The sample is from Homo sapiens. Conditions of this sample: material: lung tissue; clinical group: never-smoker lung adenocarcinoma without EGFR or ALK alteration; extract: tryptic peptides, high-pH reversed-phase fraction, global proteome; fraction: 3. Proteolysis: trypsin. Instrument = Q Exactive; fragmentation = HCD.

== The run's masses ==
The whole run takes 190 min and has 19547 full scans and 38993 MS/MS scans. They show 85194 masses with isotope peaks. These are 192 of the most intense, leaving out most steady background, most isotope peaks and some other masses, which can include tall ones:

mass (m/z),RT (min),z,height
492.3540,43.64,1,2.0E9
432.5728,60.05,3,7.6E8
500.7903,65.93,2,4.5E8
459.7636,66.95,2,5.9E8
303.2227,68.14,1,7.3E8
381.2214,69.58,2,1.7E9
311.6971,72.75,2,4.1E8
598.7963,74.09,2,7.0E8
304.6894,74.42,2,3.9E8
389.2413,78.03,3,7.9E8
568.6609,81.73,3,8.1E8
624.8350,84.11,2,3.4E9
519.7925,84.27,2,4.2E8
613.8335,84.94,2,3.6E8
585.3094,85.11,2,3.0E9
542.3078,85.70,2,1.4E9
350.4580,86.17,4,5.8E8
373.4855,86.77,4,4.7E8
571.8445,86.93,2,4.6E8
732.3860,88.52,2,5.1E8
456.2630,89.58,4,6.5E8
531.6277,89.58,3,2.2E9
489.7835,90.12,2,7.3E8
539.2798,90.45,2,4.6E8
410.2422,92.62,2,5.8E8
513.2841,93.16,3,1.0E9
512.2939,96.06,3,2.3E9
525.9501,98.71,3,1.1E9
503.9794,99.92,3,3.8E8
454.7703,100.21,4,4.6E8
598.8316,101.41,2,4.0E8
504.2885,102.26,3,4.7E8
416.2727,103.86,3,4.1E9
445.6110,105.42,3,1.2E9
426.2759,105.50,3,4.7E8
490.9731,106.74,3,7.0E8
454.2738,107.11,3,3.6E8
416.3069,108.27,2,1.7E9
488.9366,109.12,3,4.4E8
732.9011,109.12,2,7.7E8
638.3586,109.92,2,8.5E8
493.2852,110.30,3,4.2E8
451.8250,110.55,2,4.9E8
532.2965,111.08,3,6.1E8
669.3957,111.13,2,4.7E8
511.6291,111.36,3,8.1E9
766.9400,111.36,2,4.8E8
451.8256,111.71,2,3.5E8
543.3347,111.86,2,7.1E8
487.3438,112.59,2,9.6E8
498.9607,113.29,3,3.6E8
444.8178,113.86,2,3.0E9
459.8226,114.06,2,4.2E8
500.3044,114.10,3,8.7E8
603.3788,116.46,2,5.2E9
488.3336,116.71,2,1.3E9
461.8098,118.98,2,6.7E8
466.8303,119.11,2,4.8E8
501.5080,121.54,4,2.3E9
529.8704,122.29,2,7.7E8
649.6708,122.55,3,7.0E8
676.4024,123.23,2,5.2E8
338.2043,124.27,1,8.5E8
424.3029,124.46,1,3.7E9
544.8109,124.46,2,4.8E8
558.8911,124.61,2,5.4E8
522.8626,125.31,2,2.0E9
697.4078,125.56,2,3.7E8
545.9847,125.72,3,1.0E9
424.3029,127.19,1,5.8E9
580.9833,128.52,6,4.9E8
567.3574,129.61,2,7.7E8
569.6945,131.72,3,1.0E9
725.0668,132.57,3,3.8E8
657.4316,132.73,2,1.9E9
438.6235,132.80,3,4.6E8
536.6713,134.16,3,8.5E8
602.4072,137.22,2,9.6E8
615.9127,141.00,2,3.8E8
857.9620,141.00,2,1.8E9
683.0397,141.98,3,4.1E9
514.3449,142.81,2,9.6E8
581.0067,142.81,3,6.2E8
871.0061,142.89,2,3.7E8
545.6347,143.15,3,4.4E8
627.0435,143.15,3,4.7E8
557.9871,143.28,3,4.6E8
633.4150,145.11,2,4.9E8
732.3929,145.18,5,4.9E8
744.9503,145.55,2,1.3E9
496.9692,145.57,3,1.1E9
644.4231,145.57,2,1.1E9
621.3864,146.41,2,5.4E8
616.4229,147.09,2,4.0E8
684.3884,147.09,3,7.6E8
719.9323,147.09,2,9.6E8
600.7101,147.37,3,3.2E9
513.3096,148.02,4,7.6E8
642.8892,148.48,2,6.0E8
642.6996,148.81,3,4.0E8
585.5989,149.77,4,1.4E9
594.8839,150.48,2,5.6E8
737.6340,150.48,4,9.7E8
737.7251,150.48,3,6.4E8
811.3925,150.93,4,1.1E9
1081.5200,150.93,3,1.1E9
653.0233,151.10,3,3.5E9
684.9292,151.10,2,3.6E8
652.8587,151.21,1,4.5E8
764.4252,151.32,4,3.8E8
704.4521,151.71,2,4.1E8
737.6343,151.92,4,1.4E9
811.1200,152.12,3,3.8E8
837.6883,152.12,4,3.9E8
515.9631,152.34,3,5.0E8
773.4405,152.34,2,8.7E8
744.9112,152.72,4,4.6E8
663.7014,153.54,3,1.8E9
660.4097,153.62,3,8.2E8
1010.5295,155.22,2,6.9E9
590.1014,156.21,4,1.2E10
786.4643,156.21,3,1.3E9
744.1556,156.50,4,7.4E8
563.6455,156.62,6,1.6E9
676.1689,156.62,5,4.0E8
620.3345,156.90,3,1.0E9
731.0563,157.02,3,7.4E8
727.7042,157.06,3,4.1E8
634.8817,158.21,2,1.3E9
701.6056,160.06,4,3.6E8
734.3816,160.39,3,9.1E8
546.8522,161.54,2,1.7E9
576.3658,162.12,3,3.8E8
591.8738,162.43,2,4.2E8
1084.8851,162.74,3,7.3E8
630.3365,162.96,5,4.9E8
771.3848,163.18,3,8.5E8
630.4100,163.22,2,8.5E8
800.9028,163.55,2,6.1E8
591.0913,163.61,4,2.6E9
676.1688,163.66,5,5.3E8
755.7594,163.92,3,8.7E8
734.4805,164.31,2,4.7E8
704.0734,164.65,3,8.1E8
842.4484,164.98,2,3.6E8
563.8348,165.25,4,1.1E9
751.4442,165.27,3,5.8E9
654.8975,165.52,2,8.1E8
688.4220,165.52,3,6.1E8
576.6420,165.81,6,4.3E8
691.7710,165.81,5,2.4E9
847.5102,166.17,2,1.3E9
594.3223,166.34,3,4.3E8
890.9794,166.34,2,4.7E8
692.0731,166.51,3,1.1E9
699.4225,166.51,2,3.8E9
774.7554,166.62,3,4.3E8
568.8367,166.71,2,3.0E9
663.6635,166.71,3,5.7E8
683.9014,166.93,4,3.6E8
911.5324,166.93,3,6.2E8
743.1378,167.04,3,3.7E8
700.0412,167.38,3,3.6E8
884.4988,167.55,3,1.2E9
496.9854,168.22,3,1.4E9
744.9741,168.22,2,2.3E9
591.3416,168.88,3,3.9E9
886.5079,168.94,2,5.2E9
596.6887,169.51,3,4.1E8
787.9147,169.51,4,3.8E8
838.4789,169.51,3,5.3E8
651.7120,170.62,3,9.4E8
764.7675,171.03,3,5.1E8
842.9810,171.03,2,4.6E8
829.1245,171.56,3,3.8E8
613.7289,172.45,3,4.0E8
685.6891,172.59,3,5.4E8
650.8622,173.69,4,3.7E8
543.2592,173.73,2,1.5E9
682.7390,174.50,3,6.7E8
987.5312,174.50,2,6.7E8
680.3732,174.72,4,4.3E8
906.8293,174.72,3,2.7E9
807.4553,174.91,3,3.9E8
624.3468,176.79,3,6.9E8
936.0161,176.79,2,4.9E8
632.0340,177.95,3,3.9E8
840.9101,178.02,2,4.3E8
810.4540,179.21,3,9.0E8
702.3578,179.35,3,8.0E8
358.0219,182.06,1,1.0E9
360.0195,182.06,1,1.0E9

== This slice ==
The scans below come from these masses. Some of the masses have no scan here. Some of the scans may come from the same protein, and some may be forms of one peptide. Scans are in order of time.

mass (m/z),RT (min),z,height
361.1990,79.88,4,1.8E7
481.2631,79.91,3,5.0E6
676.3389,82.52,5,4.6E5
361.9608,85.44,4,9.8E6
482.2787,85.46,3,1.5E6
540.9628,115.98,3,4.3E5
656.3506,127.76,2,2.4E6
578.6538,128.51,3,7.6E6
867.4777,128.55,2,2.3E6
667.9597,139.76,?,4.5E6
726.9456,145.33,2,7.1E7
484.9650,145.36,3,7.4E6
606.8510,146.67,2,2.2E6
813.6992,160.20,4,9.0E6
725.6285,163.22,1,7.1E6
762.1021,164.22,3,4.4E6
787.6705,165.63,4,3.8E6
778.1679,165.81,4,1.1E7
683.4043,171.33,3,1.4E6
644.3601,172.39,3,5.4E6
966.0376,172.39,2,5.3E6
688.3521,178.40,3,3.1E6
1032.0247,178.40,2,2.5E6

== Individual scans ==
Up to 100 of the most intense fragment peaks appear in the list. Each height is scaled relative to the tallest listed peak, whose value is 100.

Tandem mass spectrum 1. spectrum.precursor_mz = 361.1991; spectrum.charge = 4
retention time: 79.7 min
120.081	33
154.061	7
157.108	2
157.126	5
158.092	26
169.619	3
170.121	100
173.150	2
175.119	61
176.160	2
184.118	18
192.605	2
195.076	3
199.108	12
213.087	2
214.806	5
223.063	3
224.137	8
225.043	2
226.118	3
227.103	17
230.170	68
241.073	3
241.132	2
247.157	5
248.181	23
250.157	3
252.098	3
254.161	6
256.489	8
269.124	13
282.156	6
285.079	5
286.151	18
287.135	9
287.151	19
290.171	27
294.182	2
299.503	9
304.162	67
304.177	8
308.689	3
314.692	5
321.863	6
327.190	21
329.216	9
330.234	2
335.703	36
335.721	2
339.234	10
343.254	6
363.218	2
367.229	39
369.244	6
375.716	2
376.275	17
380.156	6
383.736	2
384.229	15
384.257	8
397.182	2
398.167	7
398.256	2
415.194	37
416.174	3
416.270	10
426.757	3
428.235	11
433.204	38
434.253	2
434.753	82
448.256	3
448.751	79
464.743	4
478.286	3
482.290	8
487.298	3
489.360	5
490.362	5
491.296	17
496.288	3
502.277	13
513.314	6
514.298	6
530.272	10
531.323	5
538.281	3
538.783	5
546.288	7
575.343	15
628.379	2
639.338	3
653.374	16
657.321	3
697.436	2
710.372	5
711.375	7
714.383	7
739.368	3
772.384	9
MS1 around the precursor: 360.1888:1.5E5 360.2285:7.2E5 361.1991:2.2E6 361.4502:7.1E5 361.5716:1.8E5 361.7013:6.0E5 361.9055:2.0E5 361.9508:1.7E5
Fragment assignments:
y1 +R: 175.119
y2 +E: 304.162
y3 +E: 433.204
y4 +L: 546.288
y6 +PE: 772.384
y7^2 +R: 464.743
y8^2 +F: 538.281
b1 +[TMT6plex]-H: 367.229
b1^2: 184.118
b2 +F: 514.298
b3^2 +R: 335.703
b3^3: 224.137
b4^2 +P: 384.229
b4^3: 256.489
b5^2 +E: 448.751
b5^3: 299.503
y1-H2O: 157.108
y1-NH3: 158.092
y2-H2O: 286.151
y2-NH3: 287.135
y3-H2O: 415.194
y3-NH3: 416.174
y5-H2O: 657.321
b2-H2O: 496.288
b3-NH3: 653.374
b3-NH3^2: 327.190
b4-NH3^2: 375.716
a1: 339.234
internal PE-CO: 199.108
internal PE: 227.103
internal RP: 254.161
internal FR: 304.177
internal FRPE: 530.272
imm(F): 120.081
tag ion: 230.170
Candidate sequences:
* [TMT6plex]-HFRPELEER - confident, 99%
From: NADH dehydrogenase [ubiquinone] flavoprotein 1, mitochondrial (NDUFV1, P49821)

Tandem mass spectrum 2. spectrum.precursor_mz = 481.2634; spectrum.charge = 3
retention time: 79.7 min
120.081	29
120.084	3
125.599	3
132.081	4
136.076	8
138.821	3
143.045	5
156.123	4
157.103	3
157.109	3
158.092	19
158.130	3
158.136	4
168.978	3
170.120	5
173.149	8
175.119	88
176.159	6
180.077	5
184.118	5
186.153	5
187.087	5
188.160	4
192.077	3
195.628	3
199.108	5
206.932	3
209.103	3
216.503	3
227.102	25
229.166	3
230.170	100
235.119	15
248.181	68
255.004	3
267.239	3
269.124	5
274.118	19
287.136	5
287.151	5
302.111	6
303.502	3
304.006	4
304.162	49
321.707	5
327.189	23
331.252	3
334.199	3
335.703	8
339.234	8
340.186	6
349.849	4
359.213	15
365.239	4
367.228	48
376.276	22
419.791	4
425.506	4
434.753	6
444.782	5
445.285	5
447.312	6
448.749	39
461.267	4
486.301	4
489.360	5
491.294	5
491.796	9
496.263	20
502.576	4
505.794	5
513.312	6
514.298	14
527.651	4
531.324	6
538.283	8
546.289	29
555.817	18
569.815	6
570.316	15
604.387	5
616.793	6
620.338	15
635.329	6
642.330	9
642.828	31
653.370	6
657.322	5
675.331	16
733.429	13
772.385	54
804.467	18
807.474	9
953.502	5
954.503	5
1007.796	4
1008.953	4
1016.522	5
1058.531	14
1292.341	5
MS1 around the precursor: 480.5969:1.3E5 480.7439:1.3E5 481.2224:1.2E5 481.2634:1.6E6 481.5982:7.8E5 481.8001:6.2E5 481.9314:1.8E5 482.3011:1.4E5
The same neutral mass as scan 1, in a different charge state and at about the same time. Recurring here: that scan's b2, b3^2, b5^2, y1, y2, y4, y6 and y8^2.
Fragment assignments:
y1 +R: 175.119
y2 +E: 304.162
y4 +LE: 546.289
y5 +E: 675.331
y6 +P: 772.385
y8^2 +FR: 538.283
b1 +[TMT6plex]-H: 367.228
b1^2: 184.118
b2 +F: 514.298
b3^2 +R: 335.703
b5^2 +PE: 448.749
b7^2 +LE: 569.815
y1-H2O: 157.109
y1-NH3: 158.092
y2-NH3: 287.136
y5-H2O: 657.322
y8-NH3: 1058.531
b3-NH3: 653.370
b3-NH3^2: 327.189
a1: 339.234
a2: 486.301
internal PE-CO: 199.108
internal PE: 227.102
internal PEL: 340.186
imm(F): 120.081
tag ion: 230.170
Candidate sequences:
* [TMT6plex]-HFRPELEER - confident, 99%
From: NADH dehydrogenase [ubiquinone] flavoprotein 1, mitochondrial (NDUFV1, P49821)

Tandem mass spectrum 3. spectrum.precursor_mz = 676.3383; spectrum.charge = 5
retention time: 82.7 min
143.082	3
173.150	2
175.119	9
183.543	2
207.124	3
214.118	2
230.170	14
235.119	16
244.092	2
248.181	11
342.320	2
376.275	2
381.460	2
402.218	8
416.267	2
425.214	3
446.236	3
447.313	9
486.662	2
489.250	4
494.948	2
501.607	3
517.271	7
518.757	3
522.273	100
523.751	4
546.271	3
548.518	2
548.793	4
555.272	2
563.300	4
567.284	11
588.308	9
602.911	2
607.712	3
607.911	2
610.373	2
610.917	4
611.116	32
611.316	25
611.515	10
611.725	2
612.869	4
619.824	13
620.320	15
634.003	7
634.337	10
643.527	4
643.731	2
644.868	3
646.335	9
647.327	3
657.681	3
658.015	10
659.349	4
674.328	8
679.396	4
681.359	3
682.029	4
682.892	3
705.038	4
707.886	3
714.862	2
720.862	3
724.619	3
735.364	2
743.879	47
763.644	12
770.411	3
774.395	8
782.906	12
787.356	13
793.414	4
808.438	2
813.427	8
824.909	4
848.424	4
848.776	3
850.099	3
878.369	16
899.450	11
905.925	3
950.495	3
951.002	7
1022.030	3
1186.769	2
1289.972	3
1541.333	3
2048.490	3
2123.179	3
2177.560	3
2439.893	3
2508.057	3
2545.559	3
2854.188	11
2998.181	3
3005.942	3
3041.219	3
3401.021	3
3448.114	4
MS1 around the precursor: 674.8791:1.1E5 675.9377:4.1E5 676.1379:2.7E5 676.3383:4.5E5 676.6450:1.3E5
Fragment assignments: none
Candidate sequences: unidentified

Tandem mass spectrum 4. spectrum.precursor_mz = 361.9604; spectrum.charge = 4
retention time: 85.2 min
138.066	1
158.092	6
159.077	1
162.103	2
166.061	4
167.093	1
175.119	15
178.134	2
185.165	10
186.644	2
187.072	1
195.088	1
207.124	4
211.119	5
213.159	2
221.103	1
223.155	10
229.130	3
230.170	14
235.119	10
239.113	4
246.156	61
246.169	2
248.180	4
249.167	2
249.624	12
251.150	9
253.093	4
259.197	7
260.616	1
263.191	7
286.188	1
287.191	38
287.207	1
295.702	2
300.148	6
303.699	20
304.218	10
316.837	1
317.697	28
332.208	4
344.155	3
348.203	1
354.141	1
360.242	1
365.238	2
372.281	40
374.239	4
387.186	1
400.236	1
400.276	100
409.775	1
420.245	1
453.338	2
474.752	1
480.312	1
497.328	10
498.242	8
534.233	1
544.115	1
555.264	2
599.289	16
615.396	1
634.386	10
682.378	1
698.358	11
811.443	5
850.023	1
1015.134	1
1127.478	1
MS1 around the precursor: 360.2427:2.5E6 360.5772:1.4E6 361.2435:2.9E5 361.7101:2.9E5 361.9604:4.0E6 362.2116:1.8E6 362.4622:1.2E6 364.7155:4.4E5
Fragment assignments:
y1 +R: 175.119
y2 +A: 246.156
y4 +HD: 498.242
y4^2: 249.624
y5 +T: 599.289
y5^2: 300.148
y6 +V: 698.358
y7 +L: 811.443
y8^2 +H: 474.752
y8^3: 316.837
b1 +[TMT6plex]-G: 287.191
b2 +I: 400.276
b3 +P: 497.328
b4 +H: 634.386
b4^2: 317.697
b5^2 +L: 374.239
y1-NH3: 158.092
y2-NH3: 229.130
y3-NH3: 344.155
a1: 259.197
a2: 372.281
internal DA-CO: 159.077
internal LV-CO: 185.165
internal DA: 187.072
internal PH-CO: 207.124
internal TH-CO: 211.119
internal LV: 213.159
internal TH-H2O: 221.103
internal HL-CO: 223.155
internal PH: 235.119
internal TH: 239.113
internal HL: 251.150
internal HD: 253.093
internal IPH: 348.203
internal THD: 354.141
tag ion: 230.170
Candidate sequences:
* [TMT6plex]-GIPHLVTHDAR - confident, 99%
From: Small ribosomal subunit protein eS4, X isoform (RPS4X, P62701) (or a close relative)

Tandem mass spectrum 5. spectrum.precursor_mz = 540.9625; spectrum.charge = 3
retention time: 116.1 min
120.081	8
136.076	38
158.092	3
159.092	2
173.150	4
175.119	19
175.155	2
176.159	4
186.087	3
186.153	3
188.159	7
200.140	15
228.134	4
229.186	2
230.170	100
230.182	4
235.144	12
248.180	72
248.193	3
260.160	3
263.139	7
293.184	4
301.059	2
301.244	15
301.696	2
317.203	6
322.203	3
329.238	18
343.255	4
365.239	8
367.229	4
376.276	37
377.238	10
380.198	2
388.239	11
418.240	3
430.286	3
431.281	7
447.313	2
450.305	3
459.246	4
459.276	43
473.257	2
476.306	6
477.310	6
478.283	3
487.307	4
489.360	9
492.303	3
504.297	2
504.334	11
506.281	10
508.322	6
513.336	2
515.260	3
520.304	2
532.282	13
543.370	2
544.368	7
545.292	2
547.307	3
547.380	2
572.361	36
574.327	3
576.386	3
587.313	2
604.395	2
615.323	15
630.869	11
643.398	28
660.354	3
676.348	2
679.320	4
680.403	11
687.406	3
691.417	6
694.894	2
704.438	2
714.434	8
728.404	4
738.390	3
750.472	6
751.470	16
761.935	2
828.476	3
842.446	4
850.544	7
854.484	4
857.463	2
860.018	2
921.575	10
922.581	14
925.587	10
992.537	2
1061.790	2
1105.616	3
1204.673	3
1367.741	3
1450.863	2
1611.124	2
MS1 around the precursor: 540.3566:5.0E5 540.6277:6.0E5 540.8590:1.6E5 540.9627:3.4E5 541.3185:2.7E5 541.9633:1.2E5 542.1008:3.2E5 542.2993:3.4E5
Fragment assignments:
y1 +R: 175.119
y4 +SGV: 418.240
y5 +N: 532.282
y6 +M[Oxidation]: 679.320
b1 +[TMT6plex]-S: 317.203
b2 +A: 388.239
b3 +A: 459.276
b4 +L: 572.361
b5 +A: 643.398
b6 +A: 714.434
b7 +N: 828.476
y1-NH3: 158.092
y5-NH3: 515.260
y6-CH4SO: 615.323
y7-CH4SO: 728.404
y8-CH4SO: 842.446
a3: 431.281
a4: 544.368
tag ion: 230.170
Candidate sequences:
* [TMT6plex]-SAALAANLM[Oxidation]NSGVR isolated at M+1 - confident, 99%
From: 15-hydroxyprostaglandin dehydrogenase [NAD(+)] (HPGD, P15428)

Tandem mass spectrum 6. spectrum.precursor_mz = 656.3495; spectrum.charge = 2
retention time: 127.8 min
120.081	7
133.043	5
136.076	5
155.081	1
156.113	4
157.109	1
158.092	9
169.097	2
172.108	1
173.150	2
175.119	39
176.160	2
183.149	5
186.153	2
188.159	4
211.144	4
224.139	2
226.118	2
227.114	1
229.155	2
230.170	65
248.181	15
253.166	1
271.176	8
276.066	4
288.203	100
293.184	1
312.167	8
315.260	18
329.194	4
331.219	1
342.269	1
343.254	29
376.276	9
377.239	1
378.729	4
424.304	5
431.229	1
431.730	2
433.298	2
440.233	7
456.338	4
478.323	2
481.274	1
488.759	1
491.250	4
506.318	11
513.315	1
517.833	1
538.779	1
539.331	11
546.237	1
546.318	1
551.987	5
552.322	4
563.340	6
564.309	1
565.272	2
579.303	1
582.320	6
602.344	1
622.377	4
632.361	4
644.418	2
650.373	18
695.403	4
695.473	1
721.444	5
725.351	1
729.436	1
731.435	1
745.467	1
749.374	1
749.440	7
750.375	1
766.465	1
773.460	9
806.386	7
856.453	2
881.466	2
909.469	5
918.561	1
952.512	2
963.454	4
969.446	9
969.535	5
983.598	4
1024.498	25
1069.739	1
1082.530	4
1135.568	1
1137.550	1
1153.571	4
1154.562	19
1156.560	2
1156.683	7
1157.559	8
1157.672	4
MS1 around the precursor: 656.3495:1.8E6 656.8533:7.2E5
Fragment assignments:
y1 +R: 175.119
y2 +L: 288.203
y7: 806.386
y8 +Y: 969.446
b1 +[TMT6plex]-L: 343.254
b2 +Y: 506.318
b3 +G: 563.340
b4 +S: 650.373
b5 +V: 749.440
b6 +C[Carbamidomethyl]: 909.469
b7 +D: 1024.498
y1-H2O: 157.109
y1-NH3: 158.092
y2-NH3: 271.176
y4-NH3: 546.237
b4-H2O: 632.361
b5-H2O: 731.435
a1: 315.260
a2: 478.323
a4: 622.377
a5: 721.444
internal C[Carbamidomethyl]D: 276.066
imm(C(cam)): 133.043
imm(Y): 136.076
tag ion: 230.170
Candidate sequences:
* [TMT6plex]-LYGSVC[Carbamidomethyl]DLR - confident, 99%
From: Tandem C2 domains nuclear protein (TC2N, Q8N9U0)

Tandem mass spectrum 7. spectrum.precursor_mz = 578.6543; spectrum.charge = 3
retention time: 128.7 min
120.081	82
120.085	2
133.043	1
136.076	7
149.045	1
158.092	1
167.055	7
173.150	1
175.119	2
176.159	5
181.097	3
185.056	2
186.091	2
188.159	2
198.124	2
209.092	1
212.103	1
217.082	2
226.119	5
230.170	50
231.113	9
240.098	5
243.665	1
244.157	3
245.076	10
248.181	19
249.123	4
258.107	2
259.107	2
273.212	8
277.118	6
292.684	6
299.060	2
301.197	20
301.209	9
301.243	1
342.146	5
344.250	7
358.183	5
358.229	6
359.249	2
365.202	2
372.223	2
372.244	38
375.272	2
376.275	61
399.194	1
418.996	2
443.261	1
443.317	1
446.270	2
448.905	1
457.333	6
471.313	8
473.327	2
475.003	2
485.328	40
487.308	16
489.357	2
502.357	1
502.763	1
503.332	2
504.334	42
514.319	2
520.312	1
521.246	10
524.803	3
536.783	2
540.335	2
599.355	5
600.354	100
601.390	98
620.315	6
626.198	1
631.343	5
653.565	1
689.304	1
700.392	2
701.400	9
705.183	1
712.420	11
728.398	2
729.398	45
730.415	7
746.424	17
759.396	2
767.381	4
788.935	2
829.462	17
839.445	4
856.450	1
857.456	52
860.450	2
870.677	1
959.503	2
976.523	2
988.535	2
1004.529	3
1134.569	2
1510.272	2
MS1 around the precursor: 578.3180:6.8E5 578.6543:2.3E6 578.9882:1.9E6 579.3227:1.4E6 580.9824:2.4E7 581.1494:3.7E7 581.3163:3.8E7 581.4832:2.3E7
Fragment assignments:
y1 +K[TMT6plex]: 376.275
y2 +Q: 504.334
y3 +P: 601.390
y3^2: 301.197
b1 +[TMT6plex]-A: 301.209
b2 +A: 372.244
b3 +L: 485.328
b4 +D: 600.354
b5 +E: 729.398
b6 +Q: 857.456
b7 +F: 1004.529
y1-NH3: 359.249
y2-NH3: 487.308
y2-NH3^2: 244.157
y3-NH3^2: 292.684
y4-H2O: 712.420
y6-NH3: 988.535
b6-H2O: 839.445
a1: 273.212
a2: 344.250
a3: 457.333
a5: 701.400
a6: 829.462
a7: 976.523
internal PQ-CO: 198.124
internal DE-CO: 217.082
internal PQ: 226.119
internal EQ-H2O: 240.098
internal DE: 245.076
internal FE-CO: 249.123
internal EQ: 258.107
internal FE-H2O: 259.107
internal FE: 277.118
imm(F): 120.081
tag ion: 230.170
Candidate sequences:
* [TMT6plex]-AALDEQFEPQK[TMT6plex] - confident, 99%
From: 15-hydroxyprostaglandin dehydrogenase [NAD(+)] (HPGD, P15428)

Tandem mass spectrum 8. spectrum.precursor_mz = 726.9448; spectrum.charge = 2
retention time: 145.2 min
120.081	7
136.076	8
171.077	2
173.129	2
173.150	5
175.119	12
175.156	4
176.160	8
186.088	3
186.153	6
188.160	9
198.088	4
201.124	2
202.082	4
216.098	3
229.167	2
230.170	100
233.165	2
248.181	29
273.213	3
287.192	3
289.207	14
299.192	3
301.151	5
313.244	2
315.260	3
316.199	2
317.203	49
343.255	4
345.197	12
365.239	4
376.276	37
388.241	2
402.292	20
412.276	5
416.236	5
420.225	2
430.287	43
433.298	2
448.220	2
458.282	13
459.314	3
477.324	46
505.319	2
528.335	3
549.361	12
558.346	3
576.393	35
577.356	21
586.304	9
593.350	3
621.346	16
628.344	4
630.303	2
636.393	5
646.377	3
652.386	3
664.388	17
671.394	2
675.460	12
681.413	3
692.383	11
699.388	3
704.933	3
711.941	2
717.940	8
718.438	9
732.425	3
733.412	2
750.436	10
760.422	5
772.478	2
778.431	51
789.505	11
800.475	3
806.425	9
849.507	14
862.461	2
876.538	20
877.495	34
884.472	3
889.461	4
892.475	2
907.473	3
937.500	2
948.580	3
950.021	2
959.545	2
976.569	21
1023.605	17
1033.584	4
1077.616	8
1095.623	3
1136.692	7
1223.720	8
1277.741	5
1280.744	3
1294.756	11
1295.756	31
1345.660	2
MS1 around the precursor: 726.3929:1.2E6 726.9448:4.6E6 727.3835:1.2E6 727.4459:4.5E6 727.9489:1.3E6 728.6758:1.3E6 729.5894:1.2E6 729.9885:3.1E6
Fragment assignments:
y1 +K[TMT6plex]: 376.276
y2 +T: 477.324
y3 +V: 576.393
y4 +V: 675.460
y5 +N: 789.505
y6 +S: 876.538
y7 +F: 1023.605
y8 +L: 1136.692
b1 +[TMT6plex]-S: 317.203
b2 +L: 430.287
b3 +F: 577.356
b4 +S: 664.388
b5 +N: 778.431
b6 +V: 877.495
b7 +V: 976.569
b8 +T: 1077.616
y2-H2O: 459.314
y5-NH3: 772.478
b2-H2O: 412.276
b4-H2O: 646.377
b5-H2O: 760.422
b7-NH3: 959.545
a1: 289.207
a2: 402.292
a3: 549.361
a4: 636.393
a5: 750.436
a6: 849.507
parent-H2O^2: 717.940
parent-NH3^2: 718.438
internal VT-CO: 173.129
internal VT: 201.124
internal SN: 202.082
internal SNV: 301.151
internal FSNV: 448.220
imm(F): 120.081
tag ion: 230.170
Candidate sequences:
* [TMT6plex]-SLFSNVVTK[TMT6plex] - confident, 99%
From: Bifunctional purine biosynthesis protein ATIC (ATIC, P31939)

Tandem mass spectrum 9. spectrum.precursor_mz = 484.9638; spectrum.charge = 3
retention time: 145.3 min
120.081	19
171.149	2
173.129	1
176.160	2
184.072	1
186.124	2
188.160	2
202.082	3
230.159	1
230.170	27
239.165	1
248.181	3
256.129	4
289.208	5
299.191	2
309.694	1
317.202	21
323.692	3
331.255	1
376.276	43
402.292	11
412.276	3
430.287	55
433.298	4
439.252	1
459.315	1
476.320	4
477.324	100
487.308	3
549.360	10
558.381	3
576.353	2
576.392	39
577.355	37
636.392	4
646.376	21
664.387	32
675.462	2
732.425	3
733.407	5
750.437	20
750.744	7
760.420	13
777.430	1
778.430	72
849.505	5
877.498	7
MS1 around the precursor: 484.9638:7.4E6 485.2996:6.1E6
Same neutral mass as scan 8, at another charge and at about the same time. Recurring here: that scan's b3, b4, b5, b6, y1, y2, y3 and y4.
Fragment assignments:
y1 +K[TMT6plex]: 376.276
y2 +T: 477.324
y2^2: 239.165
y3 +V: 576.392
y4 +V: 675.462
b1 +[TMT6plex]-S: 317.202
b2 +L: 430.287
b3 +F: 577.355
b4 +S: 664.387
b5 +N: 778.430
b6 +V: 877.498
y2-H2O: 459.315
y2-H2O^2: 230.159
y3-H2O: 558.381
b2-H2O: 412.276
b4-H2O: 646.376
b5-H2O: 760.420
a1: 289.208
a2: 402.292
a3: 549.360
a4: 636.392
a5: 750.437
a6: 849.505
internal SN-H2O: 184.072
internal SN: 202.082
imm(F): 120.081
tag ion: 230.170
Candidate sequences:
* [TMT6plex]-SLFSNVVTK[TMT6plex] - confident, 99%
From: Bifunctional purine biosynthesis protein ATIC (ATIC, P31939)

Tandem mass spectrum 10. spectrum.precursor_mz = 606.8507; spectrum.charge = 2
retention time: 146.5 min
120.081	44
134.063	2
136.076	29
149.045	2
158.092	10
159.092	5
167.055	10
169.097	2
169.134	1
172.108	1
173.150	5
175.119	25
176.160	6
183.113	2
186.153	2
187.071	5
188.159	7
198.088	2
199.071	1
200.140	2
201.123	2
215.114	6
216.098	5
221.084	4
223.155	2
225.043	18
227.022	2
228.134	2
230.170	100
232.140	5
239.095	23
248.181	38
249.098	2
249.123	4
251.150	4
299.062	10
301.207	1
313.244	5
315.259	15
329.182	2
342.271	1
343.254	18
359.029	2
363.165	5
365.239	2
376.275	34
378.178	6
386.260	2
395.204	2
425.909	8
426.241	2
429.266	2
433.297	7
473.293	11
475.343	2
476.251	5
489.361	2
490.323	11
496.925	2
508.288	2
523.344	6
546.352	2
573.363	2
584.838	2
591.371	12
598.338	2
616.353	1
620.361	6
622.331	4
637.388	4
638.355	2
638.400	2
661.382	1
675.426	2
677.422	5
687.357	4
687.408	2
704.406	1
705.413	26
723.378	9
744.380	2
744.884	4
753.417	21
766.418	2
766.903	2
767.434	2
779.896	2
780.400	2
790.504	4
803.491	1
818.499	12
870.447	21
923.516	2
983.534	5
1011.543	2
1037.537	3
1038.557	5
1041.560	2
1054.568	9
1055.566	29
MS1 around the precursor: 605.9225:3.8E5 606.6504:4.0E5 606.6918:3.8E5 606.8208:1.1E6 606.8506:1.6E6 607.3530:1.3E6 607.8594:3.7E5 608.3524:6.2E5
Fragment assignments:
y1 +R: 175.119
y2 +G: 232.140
y3 +Y: 395.204
y4 +L: 508.288
y5 +N: 622.331
y6 +T: 723.378
y7 +F: 870.447
b1 +[TMT6plex]-I: 343.254
b2 +F: 490.323
b3 +T: 591.371
b4 +N: 705.413
b5 +L: 818.499
y1-NH3: 158.092
y2-NH3: 215.114
y3-NH3: 378.178
b3-H2O: 573.363
b4-H2O: 687.408
a1: 315.259
a4: 677.422
a5: 790.504
parent-NH3^2: 598.338
internal TNL: 329.182
internal FTN: 363.165
internal FTNL: 476.251
imm(F): 120.081
imm(Y): 136.076
tag ion: 230.170
Candidate sequences:
* [TMT6plex]-IFTNLYGR - confident, 99%
From: NADH dehydrogenase [ubiquinone] flavoprotein 1, mitochondrial (NDUFV1, P49821)

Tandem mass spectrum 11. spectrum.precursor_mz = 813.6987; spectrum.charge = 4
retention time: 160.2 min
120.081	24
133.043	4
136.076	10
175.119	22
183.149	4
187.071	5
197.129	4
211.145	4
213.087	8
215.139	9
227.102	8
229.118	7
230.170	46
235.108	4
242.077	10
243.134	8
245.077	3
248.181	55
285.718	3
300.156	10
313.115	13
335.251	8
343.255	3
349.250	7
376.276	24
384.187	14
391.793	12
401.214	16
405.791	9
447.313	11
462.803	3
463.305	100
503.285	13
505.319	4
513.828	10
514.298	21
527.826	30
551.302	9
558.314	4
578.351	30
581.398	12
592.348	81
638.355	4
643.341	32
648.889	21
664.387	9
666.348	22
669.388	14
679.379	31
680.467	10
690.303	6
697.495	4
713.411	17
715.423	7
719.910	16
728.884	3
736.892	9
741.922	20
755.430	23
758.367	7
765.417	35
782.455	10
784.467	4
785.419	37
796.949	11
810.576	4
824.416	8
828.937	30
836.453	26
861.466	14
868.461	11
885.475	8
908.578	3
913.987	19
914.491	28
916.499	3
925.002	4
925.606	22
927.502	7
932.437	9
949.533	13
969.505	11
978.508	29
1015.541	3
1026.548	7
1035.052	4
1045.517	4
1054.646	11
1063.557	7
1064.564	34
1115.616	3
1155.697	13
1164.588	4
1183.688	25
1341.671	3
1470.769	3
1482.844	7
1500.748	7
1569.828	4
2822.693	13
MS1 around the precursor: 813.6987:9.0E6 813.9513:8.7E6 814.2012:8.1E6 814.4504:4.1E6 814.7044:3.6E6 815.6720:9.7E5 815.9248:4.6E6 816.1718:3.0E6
Fragment assignments:
y1 +R: 175.119
y3 +PE: 401.214
y4 +L: 514.298
y5 +E: 643.341
y6 +D: 758.367
y7 +K[TMT6plex]: 1115.616
y7^2: 558.314
y9^2 +EL: 679.379
y10^2 +D: 736.892
y11 +P: 1569.828
y11^2: 785.419
y12^2 +S: 828.937
y13^2 +I: 885.475
y14^2 +G: 913.987
y15^2 +E: 978.508
y16^2 +L: 1035.052
b4: 697.495
b4^2: 349.250
b5 +L: 810.576
b5^2: 405.791
b6 +D: 925.606
b6^2: 463.305
b7 +E: 1054.646
b7^2: 527.826
b8 +E: 1183.688
b8^2: 592.348
b9^2 +L: 648.889
b10^2 +E: 713.411
b11 +G: 1482.844
b11^2: 741.922
y3-NH3: 384.187
y15-H2O^2: 969.505
b3-NH3: 581.398
b4-NH3: 680.467
b6-NH3: 908.578
a8: 1155.697
internal LP-CO: 183.149
internal EG: 187.071
internal LP: 211.145
internal PD: 213.087
internal EL-CO: 215.139
internal PE: 227.102
internal LD: 229.118
internal EL: 243.134
internal DE: 245.077
internal LEG: 300.156
internal DELK[TMT6plex]: 715.423
internal PDELK[TMT6plex]D: 927.502
tag ion: 230.170
y14^2 iso1: 914.491
Candidate sequences:
* [TMT6plex]-RLVVLDEELEGISPDELK[TMT6plex]DELPER - confident, 99%
From: Glia maturation factor beta (GMFB, P60983)

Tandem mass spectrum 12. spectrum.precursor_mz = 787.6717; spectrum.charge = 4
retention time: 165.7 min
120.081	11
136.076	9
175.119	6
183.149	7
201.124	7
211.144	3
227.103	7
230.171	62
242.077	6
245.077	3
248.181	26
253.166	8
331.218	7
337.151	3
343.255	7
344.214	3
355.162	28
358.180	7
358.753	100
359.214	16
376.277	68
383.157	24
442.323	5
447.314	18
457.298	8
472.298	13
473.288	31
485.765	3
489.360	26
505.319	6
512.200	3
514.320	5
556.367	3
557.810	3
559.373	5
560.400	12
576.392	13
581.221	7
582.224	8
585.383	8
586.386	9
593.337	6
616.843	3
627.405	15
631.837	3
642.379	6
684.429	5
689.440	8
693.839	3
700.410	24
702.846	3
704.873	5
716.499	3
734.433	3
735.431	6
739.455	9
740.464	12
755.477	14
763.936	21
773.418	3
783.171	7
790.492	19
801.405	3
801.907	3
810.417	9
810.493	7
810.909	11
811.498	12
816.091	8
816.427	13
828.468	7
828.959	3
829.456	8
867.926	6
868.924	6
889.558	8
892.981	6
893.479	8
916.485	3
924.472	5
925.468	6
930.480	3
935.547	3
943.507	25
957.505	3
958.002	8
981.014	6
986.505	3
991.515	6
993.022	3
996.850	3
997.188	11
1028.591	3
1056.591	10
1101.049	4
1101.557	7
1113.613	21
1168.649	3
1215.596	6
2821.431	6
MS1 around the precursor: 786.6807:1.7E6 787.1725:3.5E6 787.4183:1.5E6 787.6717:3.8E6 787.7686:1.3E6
Fragment assignments:
y1 +K[TMT6plex]: 376.277
y2 +A: 447.314
y4 +LR: 716.499
y4^2: 358.753
y6^2 +ND: 473.288
y9^2 +ATD: 616.843
y12^2 +EEE: 810.417
y13^2 +D: 867.926
y14^2 +L: 924.472
y15^2 +L: 981.014
y19^3: 816.091
b1 +[TMT6plex]-E: 359.214
b2 +I: 472.298
b3 +L: 585.383
b4 +D: 700.410
b5 +E: 829.456
b6 +S: 916.485
b8^2 +LR: 593.337
b11^2 +LLD: 763.936
b12^2 +E: 828.468
b13^2 +E: 892.981
b14^2 +E: 957.505
b15^2 +A: 993.022
b17^2 +TD: 1101.049
b19^2 +ND: 1215.596
y3-NH3: 586.386
y12-H2O^2: 801.405
y12-NH3^2: 801.907
b8-NH3: 1168.649
a1: 331.218
tag ion: 230.171
y19^3 iso1: 816.427
b13^2 iso1: 893.479
b14^2 iso1: 958.002
b17^2 iso1: 1101.557
Candidate sequences:
* [TMT6plex]-EILDESLRLLDEEEATDNDLRAK[TMT6plex] isolated at M+2 - confident, 99%
From: Programmed cell death 6-interacting protein (PDCD6IP, Q8WUM4)

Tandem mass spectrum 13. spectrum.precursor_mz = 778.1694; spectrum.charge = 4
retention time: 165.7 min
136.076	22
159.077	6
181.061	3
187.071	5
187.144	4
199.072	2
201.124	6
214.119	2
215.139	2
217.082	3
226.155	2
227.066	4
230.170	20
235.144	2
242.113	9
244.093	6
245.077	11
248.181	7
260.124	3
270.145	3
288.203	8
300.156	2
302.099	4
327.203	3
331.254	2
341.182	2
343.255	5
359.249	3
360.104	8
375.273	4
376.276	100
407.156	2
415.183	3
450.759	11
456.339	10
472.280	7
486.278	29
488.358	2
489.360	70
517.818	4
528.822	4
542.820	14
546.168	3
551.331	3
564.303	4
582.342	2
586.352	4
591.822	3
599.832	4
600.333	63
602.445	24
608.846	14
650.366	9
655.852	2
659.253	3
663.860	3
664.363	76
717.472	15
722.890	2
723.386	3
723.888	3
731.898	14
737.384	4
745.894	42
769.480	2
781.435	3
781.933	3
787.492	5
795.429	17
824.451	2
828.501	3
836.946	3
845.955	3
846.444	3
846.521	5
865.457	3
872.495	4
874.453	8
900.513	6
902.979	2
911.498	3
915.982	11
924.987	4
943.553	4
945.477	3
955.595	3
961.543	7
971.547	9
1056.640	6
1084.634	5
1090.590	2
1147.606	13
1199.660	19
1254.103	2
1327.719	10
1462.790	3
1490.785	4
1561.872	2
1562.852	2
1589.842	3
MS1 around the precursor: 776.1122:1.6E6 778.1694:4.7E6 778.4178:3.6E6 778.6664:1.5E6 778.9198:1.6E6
Fragment assignments:
y1 +K[TMT6plex]: 376.276
y2 +I: 489.360
y3 +L: 602.445
y4 +D: 717.472
y5 +E: 846.521
y6 +D: 961.543
y7 +E: 1090.590
y8 +G: 1147.606
b3 +[TMT6plex]-RAE: 586.352
b6 +ISN: 900.513
b6^2: 450.759
b7 +A: 971.547
b7^2: 486.278
b8 +I: 1084.634
b8^2: 542.820
b9 +D: 1199.660
b9^2: 600.333
b10 +Q: 1327.719
b10^2: 664.363
b11 +Y: 1490.785
b11^2: 745.894
b12 +V: 1589.842
b12^2: 795.429
b13^2 +T: 845.955
b15^2 +GT: 924.987
b21^2: 1254.103
y1-NH3: 359.249
y5-H2O: 828.501
b9-NH3^2: 591.822
b10-NH3^2: 655.852
b11-NH3^2: 737.384
b13-H2O^2: 836.946
b14-H2O^2: 865.457
b15-H2O^2: 915.982
a7: 943.553
a8: 1056.640
a11: 1462.790
internal TG: 159.077
internal GE: 187.071
internal TI-CO: 187.144
internal IS: 201.124
internal TI: 215.139
internal ED-CO: 217.082
internal ED-H2O: 227.066
internal TGT-H2O: 242.113
internal DQ: 244.093
internal ED: 245.077
internal TGT: 260.124
internal AID: 300.156
internal GED: 302.099
internal DED: 360.104
internal DQY: 407.156
internal IGED: 415.183
imm(Y): 136.076
tag ion: 230.170
Candidate sequences:
* [TMT6plex]-RAEISNAIDQYVTGTIGEDEDLIK[TMT6plex] isolated at M+1 - confident, 99%
From: Bifunctional purine biosynthesis protein ATIC (ATIC, P31939)

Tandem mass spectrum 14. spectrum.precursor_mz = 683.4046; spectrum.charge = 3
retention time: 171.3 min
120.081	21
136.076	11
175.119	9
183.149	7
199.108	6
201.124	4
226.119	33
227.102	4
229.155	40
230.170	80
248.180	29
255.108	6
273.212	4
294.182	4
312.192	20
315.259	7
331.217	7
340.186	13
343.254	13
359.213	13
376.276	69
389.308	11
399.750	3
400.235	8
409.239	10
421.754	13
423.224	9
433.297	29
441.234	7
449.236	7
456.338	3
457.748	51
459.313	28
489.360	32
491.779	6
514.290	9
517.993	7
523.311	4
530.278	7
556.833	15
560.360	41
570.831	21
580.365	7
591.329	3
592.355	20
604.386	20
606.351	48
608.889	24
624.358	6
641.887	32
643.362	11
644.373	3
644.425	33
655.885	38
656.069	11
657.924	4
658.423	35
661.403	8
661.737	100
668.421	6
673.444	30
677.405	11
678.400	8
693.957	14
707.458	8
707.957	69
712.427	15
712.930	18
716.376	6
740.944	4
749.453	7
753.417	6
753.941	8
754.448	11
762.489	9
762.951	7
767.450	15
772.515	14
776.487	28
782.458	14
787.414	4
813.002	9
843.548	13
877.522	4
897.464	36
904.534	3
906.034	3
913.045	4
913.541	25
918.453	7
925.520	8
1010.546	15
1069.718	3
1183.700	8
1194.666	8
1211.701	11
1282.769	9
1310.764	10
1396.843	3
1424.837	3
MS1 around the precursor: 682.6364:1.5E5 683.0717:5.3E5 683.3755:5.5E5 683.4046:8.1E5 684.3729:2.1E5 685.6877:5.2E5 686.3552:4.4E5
Fragment assignments:
y1 +K[TMT6plex]: 376.276
y2 +M[Oxidation]: 523.311
y3 +T: 624.358
b1 +[TMT6plex]-E: 359.213
b3 +NG: 530.278
b4 +L: 643.362
b5^2 +R: 400.235
b6^2 +D: 457.748
b7^2 +I: 514.290
b8^2 +L: 570.831
b9 +A: 1211.701
b9^2: 606.351
b10 +V: 1310.764
b10^2: 655.885
b11^2 +L: 712.427
b12^2 +T: 762.951
y2-CH4SO: 459.313
y3-CH4SO: 560.360
y4-CH4SO: 673.444
y5-CH4SO: 772.515
y6-CH4SO: 843.548
y8-CH4SO: 1069.718
b6-NH3: 897.464
b6-NH3^2: 449.236
b7-NH3: 1010.546
b9-NH3: 1194.666
b12-H2O^2: 753.941
a1: 331.217
a9: 1183.700
a10: 1282.769
parent-CH4SO^3: 661.737
tag ion: 230.170
b11^2 iso1: 712.930
b12-H2O^2 iso1: 754.448
Candidate sequences:
* [TMT6plex]-ENGLRDILAVLTM[Oxidation]K[TMT6plex] isolated at M+1 - confident, 99%
From: Heat shock 70 kDa protein 14 (HSPA14, Q0VDF9)

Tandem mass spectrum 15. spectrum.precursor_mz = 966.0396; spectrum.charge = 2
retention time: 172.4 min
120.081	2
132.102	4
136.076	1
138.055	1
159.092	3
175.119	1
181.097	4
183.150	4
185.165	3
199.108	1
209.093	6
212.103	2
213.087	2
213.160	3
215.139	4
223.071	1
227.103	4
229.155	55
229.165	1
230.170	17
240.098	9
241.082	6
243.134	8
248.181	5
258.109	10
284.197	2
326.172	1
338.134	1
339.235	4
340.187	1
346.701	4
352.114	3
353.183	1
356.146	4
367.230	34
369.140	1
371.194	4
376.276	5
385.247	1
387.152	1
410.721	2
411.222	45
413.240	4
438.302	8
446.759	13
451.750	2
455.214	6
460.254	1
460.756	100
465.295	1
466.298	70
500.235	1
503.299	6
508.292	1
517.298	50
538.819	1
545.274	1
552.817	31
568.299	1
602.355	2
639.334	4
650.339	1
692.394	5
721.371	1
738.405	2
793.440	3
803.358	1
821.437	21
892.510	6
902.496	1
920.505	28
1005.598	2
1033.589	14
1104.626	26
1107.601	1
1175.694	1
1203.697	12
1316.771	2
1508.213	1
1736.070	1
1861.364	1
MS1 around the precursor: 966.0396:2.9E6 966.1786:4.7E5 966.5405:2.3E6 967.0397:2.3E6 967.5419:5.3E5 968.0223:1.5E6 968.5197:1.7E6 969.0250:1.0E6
Fragment assignments:
y1 +I: 132.102
y2 +P: 229.155
b1 +[TMT6plex]-H: 367.230
b2 +V: 466.298
b4 +PE: 692.394
b5 +E: 821.437
b6 +V: 920.505
b7 +L: 1033.589
b7^2: 517.298
b8 +A: 1104.626
b8^2: 552.817
b9 +V: 1203.697
b9^2: 602.355
b10 +L: 1316.771
y3-H2O: 340.187
b6-H2O: 902.496
b7-H2O^2: 508.292
a1: 339.235
a2: 438.302
a5: 793.440
a6: 892.510
a7: 1005.598
a9: 1175.694
internal VL-CO: 185.165
internal PE-CO: 199.108
internal PE-H2O: 209.093
internal VL: 213.160
internal LE-CO: 215.139
internal PE: 227.103
internal EQ-H2O: 240.098
internal LE: 243.134
internal EQ: 258.109
internal VLA: 284.197
internal VPE: 326.172
internal PEE-H2O: 338.134
internal LEQ-H2O: 353.183
internal PEE: 356.146
internal EQE-H2O: 369.140
internal LEQ: 371.194
internal EQE: 387.152
internal EVLA: 413.240
internal VPEE: 455.214
internal LEQE: 500.235
internal PEEVL: 568.299
internal PEEVLA: 639.334
tag ion: 230.170
Candidate sequences:
* [TMT6plex]-HVPEEVLAVLEQEPI - confident, 99%
From: Bleomycin hydrolase (BLMH, Q13867)

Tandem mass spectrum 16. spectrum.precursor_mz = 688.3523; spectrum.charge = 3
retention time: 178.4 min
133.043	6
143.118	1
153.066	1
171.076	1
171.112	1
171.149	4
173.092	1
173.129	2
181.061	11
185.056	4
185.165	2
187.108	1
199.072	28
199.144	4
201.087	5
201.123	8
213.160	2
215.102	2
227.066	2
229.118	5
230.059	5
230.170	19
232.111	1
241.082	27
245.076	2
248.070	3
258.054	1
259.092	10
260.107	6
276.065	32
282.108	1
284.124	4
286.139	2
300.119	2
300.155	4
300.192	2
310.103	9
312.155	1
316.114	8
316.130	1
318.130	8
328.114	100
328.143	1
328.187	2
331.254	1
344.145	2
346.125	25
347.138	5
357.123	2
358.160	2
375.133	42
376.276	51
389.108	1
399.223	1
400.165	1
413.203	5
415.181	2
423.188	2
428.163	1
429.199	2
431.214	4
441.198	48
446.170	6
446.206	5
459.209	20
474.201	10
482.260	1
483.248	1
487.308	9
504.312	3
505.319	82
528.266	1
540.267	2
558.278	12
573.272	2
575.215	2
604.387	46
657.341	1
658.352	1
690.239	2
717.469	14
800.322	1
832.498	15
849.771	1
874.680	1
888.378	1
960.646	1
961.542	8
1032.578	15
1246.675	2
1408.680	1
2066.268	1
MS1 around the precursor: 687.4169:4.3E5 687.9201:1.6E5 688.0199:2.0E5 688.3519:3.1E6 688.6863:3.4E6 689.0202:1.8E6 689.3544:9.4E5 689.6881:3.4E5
Fragment assignments:
y1 +K[TMT6plex]: 376.276
y2 +E: 505.319
y3 +V: 604.387
y4 +L: 717.469
y5 +D: 832.498
y6 +E: 961.542
y7 +A: 1032.578
y9 +DV: 1246.675
b2 +[Acetyl]-SE: 259.092
b3 +S: 346.125
b4 +L: 459.209
b5 +V: 558.278
b6 +V: 657.341
y2-H2O: 487.308
b2-H2O: 241.082
b3-H2O: 328.114
b4-H2O: 441.198
b5-H2O: 540.267
a3: 318.130
a4: 431.214
internal VA-CO: 143.118
internal VA: 171.112
internal VV-CO: 171.149
internal AE-CO: 173.092
internal SL-CO: 173.129
internal LV-CO: 185.165
internal DV-CO: 187.108
internal VV: 199.144
internal AE: 201.087
internal SL: 201.123
internal LV: 213.160
internal DV: 215.102
internal ED-H2O: 227.066
internal DL: 229.118
internal VC[Carbamidomethyl]-CO: 232.111
internal ED: 245.076
internal C[Carbamidomethyl]D-CO: 248.070
internal VC[Carbamidomethyl]: 260.107
internal C[Carbamidomethyl]D: 276.065
internal DVA: 286.139
internal VAE: 300.155
internal SLV: 300.192
internal AED: 316.114
internal DLV: 328.187
internal EDL: 358.160
internal VC[Carbamidomethyl]D: 375.133
internal DVAE: 415.181
internal AEDL: 429.199
internal C[Carbamidomethyl]DVA: 446.170
internal VVC[Carbamidomethyl]D: 474.201
imm(C(cam)): 133.043
tag ion: 230.170
Candidate sequences:
* [Acetyl]-SESLVVC[Carbamidomethyl]DVAEDLVEK[TMT6plex] - confident, 99%
From: Glia maturation factor beta (GMFB, P60983)

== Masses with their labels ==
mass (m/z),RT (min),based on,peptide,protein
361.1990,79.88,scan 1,[TMT6plex]-HFRPELEER,NDUFV1
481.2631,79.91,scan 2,[TMT6plex]-HFRPELEER,NDUFV1
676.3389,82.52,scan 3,not assigned,-
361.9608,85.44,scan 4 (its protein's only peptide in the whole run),[TMT6plex]-GIPHLVTHDAR,RPS4X (or a close relative) (rests on one peptide)
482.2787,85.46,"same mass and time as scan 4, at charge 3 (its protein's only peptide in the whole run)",[TMT6plex]-GIPHLVTHDAR,RPS4X (or a close relative) (rests on one peptide)
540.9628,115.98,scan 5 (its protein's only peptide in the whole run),[TMT6plex]-SAALAANLM[Oxidation]NSGVR isolated at M+1,HPGD (rests on one peptide)
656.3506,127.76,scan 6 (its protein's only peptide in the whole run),[TMT6plex]-LYGSVC[Carbamidomethyl]DLR,TC2N (rests on one peptide)
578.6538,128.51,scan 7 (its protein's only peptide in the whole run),[TMT6plex]-AALDEQFEPQK[TMT6plex],HPGD (rests on one peptide)
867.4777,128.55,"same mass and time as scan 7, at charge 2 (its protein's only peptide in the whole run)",[TMT6plex]-AALDEQFEPQK[TMT6plex],HPGD (rests on one peptide)
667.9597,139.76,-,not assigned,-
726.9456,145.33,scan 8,[TMT6plex]-SLFSNVVTK[TMT6plex],ATIC
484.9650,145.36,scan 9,[TMT6plex]-SLFSNVVTK[TMT6plex],ATIC
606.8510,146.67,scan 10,[TMT6plex]-IFTNLYGR,NDUFV1
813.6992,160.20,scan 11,[TMT6plex]-RLVVLDEELEGISPDELK[TMT6plex]DELPER,GMFB
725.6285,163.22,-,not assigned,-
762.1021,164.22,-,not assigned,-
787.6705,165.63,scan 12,[TMT6plex]-EILDESLRLLDEEEATDNDLRAK[TMT6plex] isolated at M+2,PDCD6IP
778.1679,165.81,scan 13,[TMT6plex]-RAEISNAIDQYVTGTIGEDEDLIK[TMT6plex] isolated at M+1,ATIC
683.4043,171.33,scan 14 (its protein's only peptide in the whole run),[TMT6plex]-ENGLRDILAVLTM[Oxidation]K[TMT6plex] isolated at M+1,HSPA14 (rests on one peptide)
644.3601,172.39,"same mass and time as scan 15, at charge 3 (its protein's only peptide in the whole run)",[TMT6plex]-HVPEEVLAVLEQEPI,BLMH (rests on one peptide)
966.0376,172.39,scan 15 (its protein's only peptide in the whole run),[TMT6plex]-HVPEEVLAVLEQEPI,BLMH (rests on one peptide)
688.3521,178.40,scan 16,[Acetyl]-SESLVVC[Carbamidomethyl]DVAEDLVEK[TMT6plex],GMFB
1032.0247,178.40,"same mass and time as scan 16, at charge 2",[Acetyl]-SESLVVC[Carbamidomethyl]DVAEDLVEK[TMT6plex],GMFB

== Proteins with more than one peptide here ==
- Scans 1, 2 and 10: 2 peptides of NADH dehydrogenase [ubiquinone] flavoprotein 1, mitochondrial (NDUFV1, P49821). These scans cover residues 41-48 and 441-449 of its 464 residues.
- Scans 5 and 7: 2 peptides of 15-hydroxyprostaglandin dehydrogenase [NAD(+)] (HPGD, P15428). These scans cover residues 47-57 and 164-177 of its 266 residues.
- Scans 8, 9 and 13: 2 peptides of Bifunctional purine biosynthesis protein ATIC (ATIC, P31939). These scans cover residues 398-406 and 484-507 of its 592 residues.
- Scans 11 and 16: 2 peptides of Glia maturation factor beta (GMFB, P60983). These scans cover residues 2-17 and 41-64 of its 142 residues.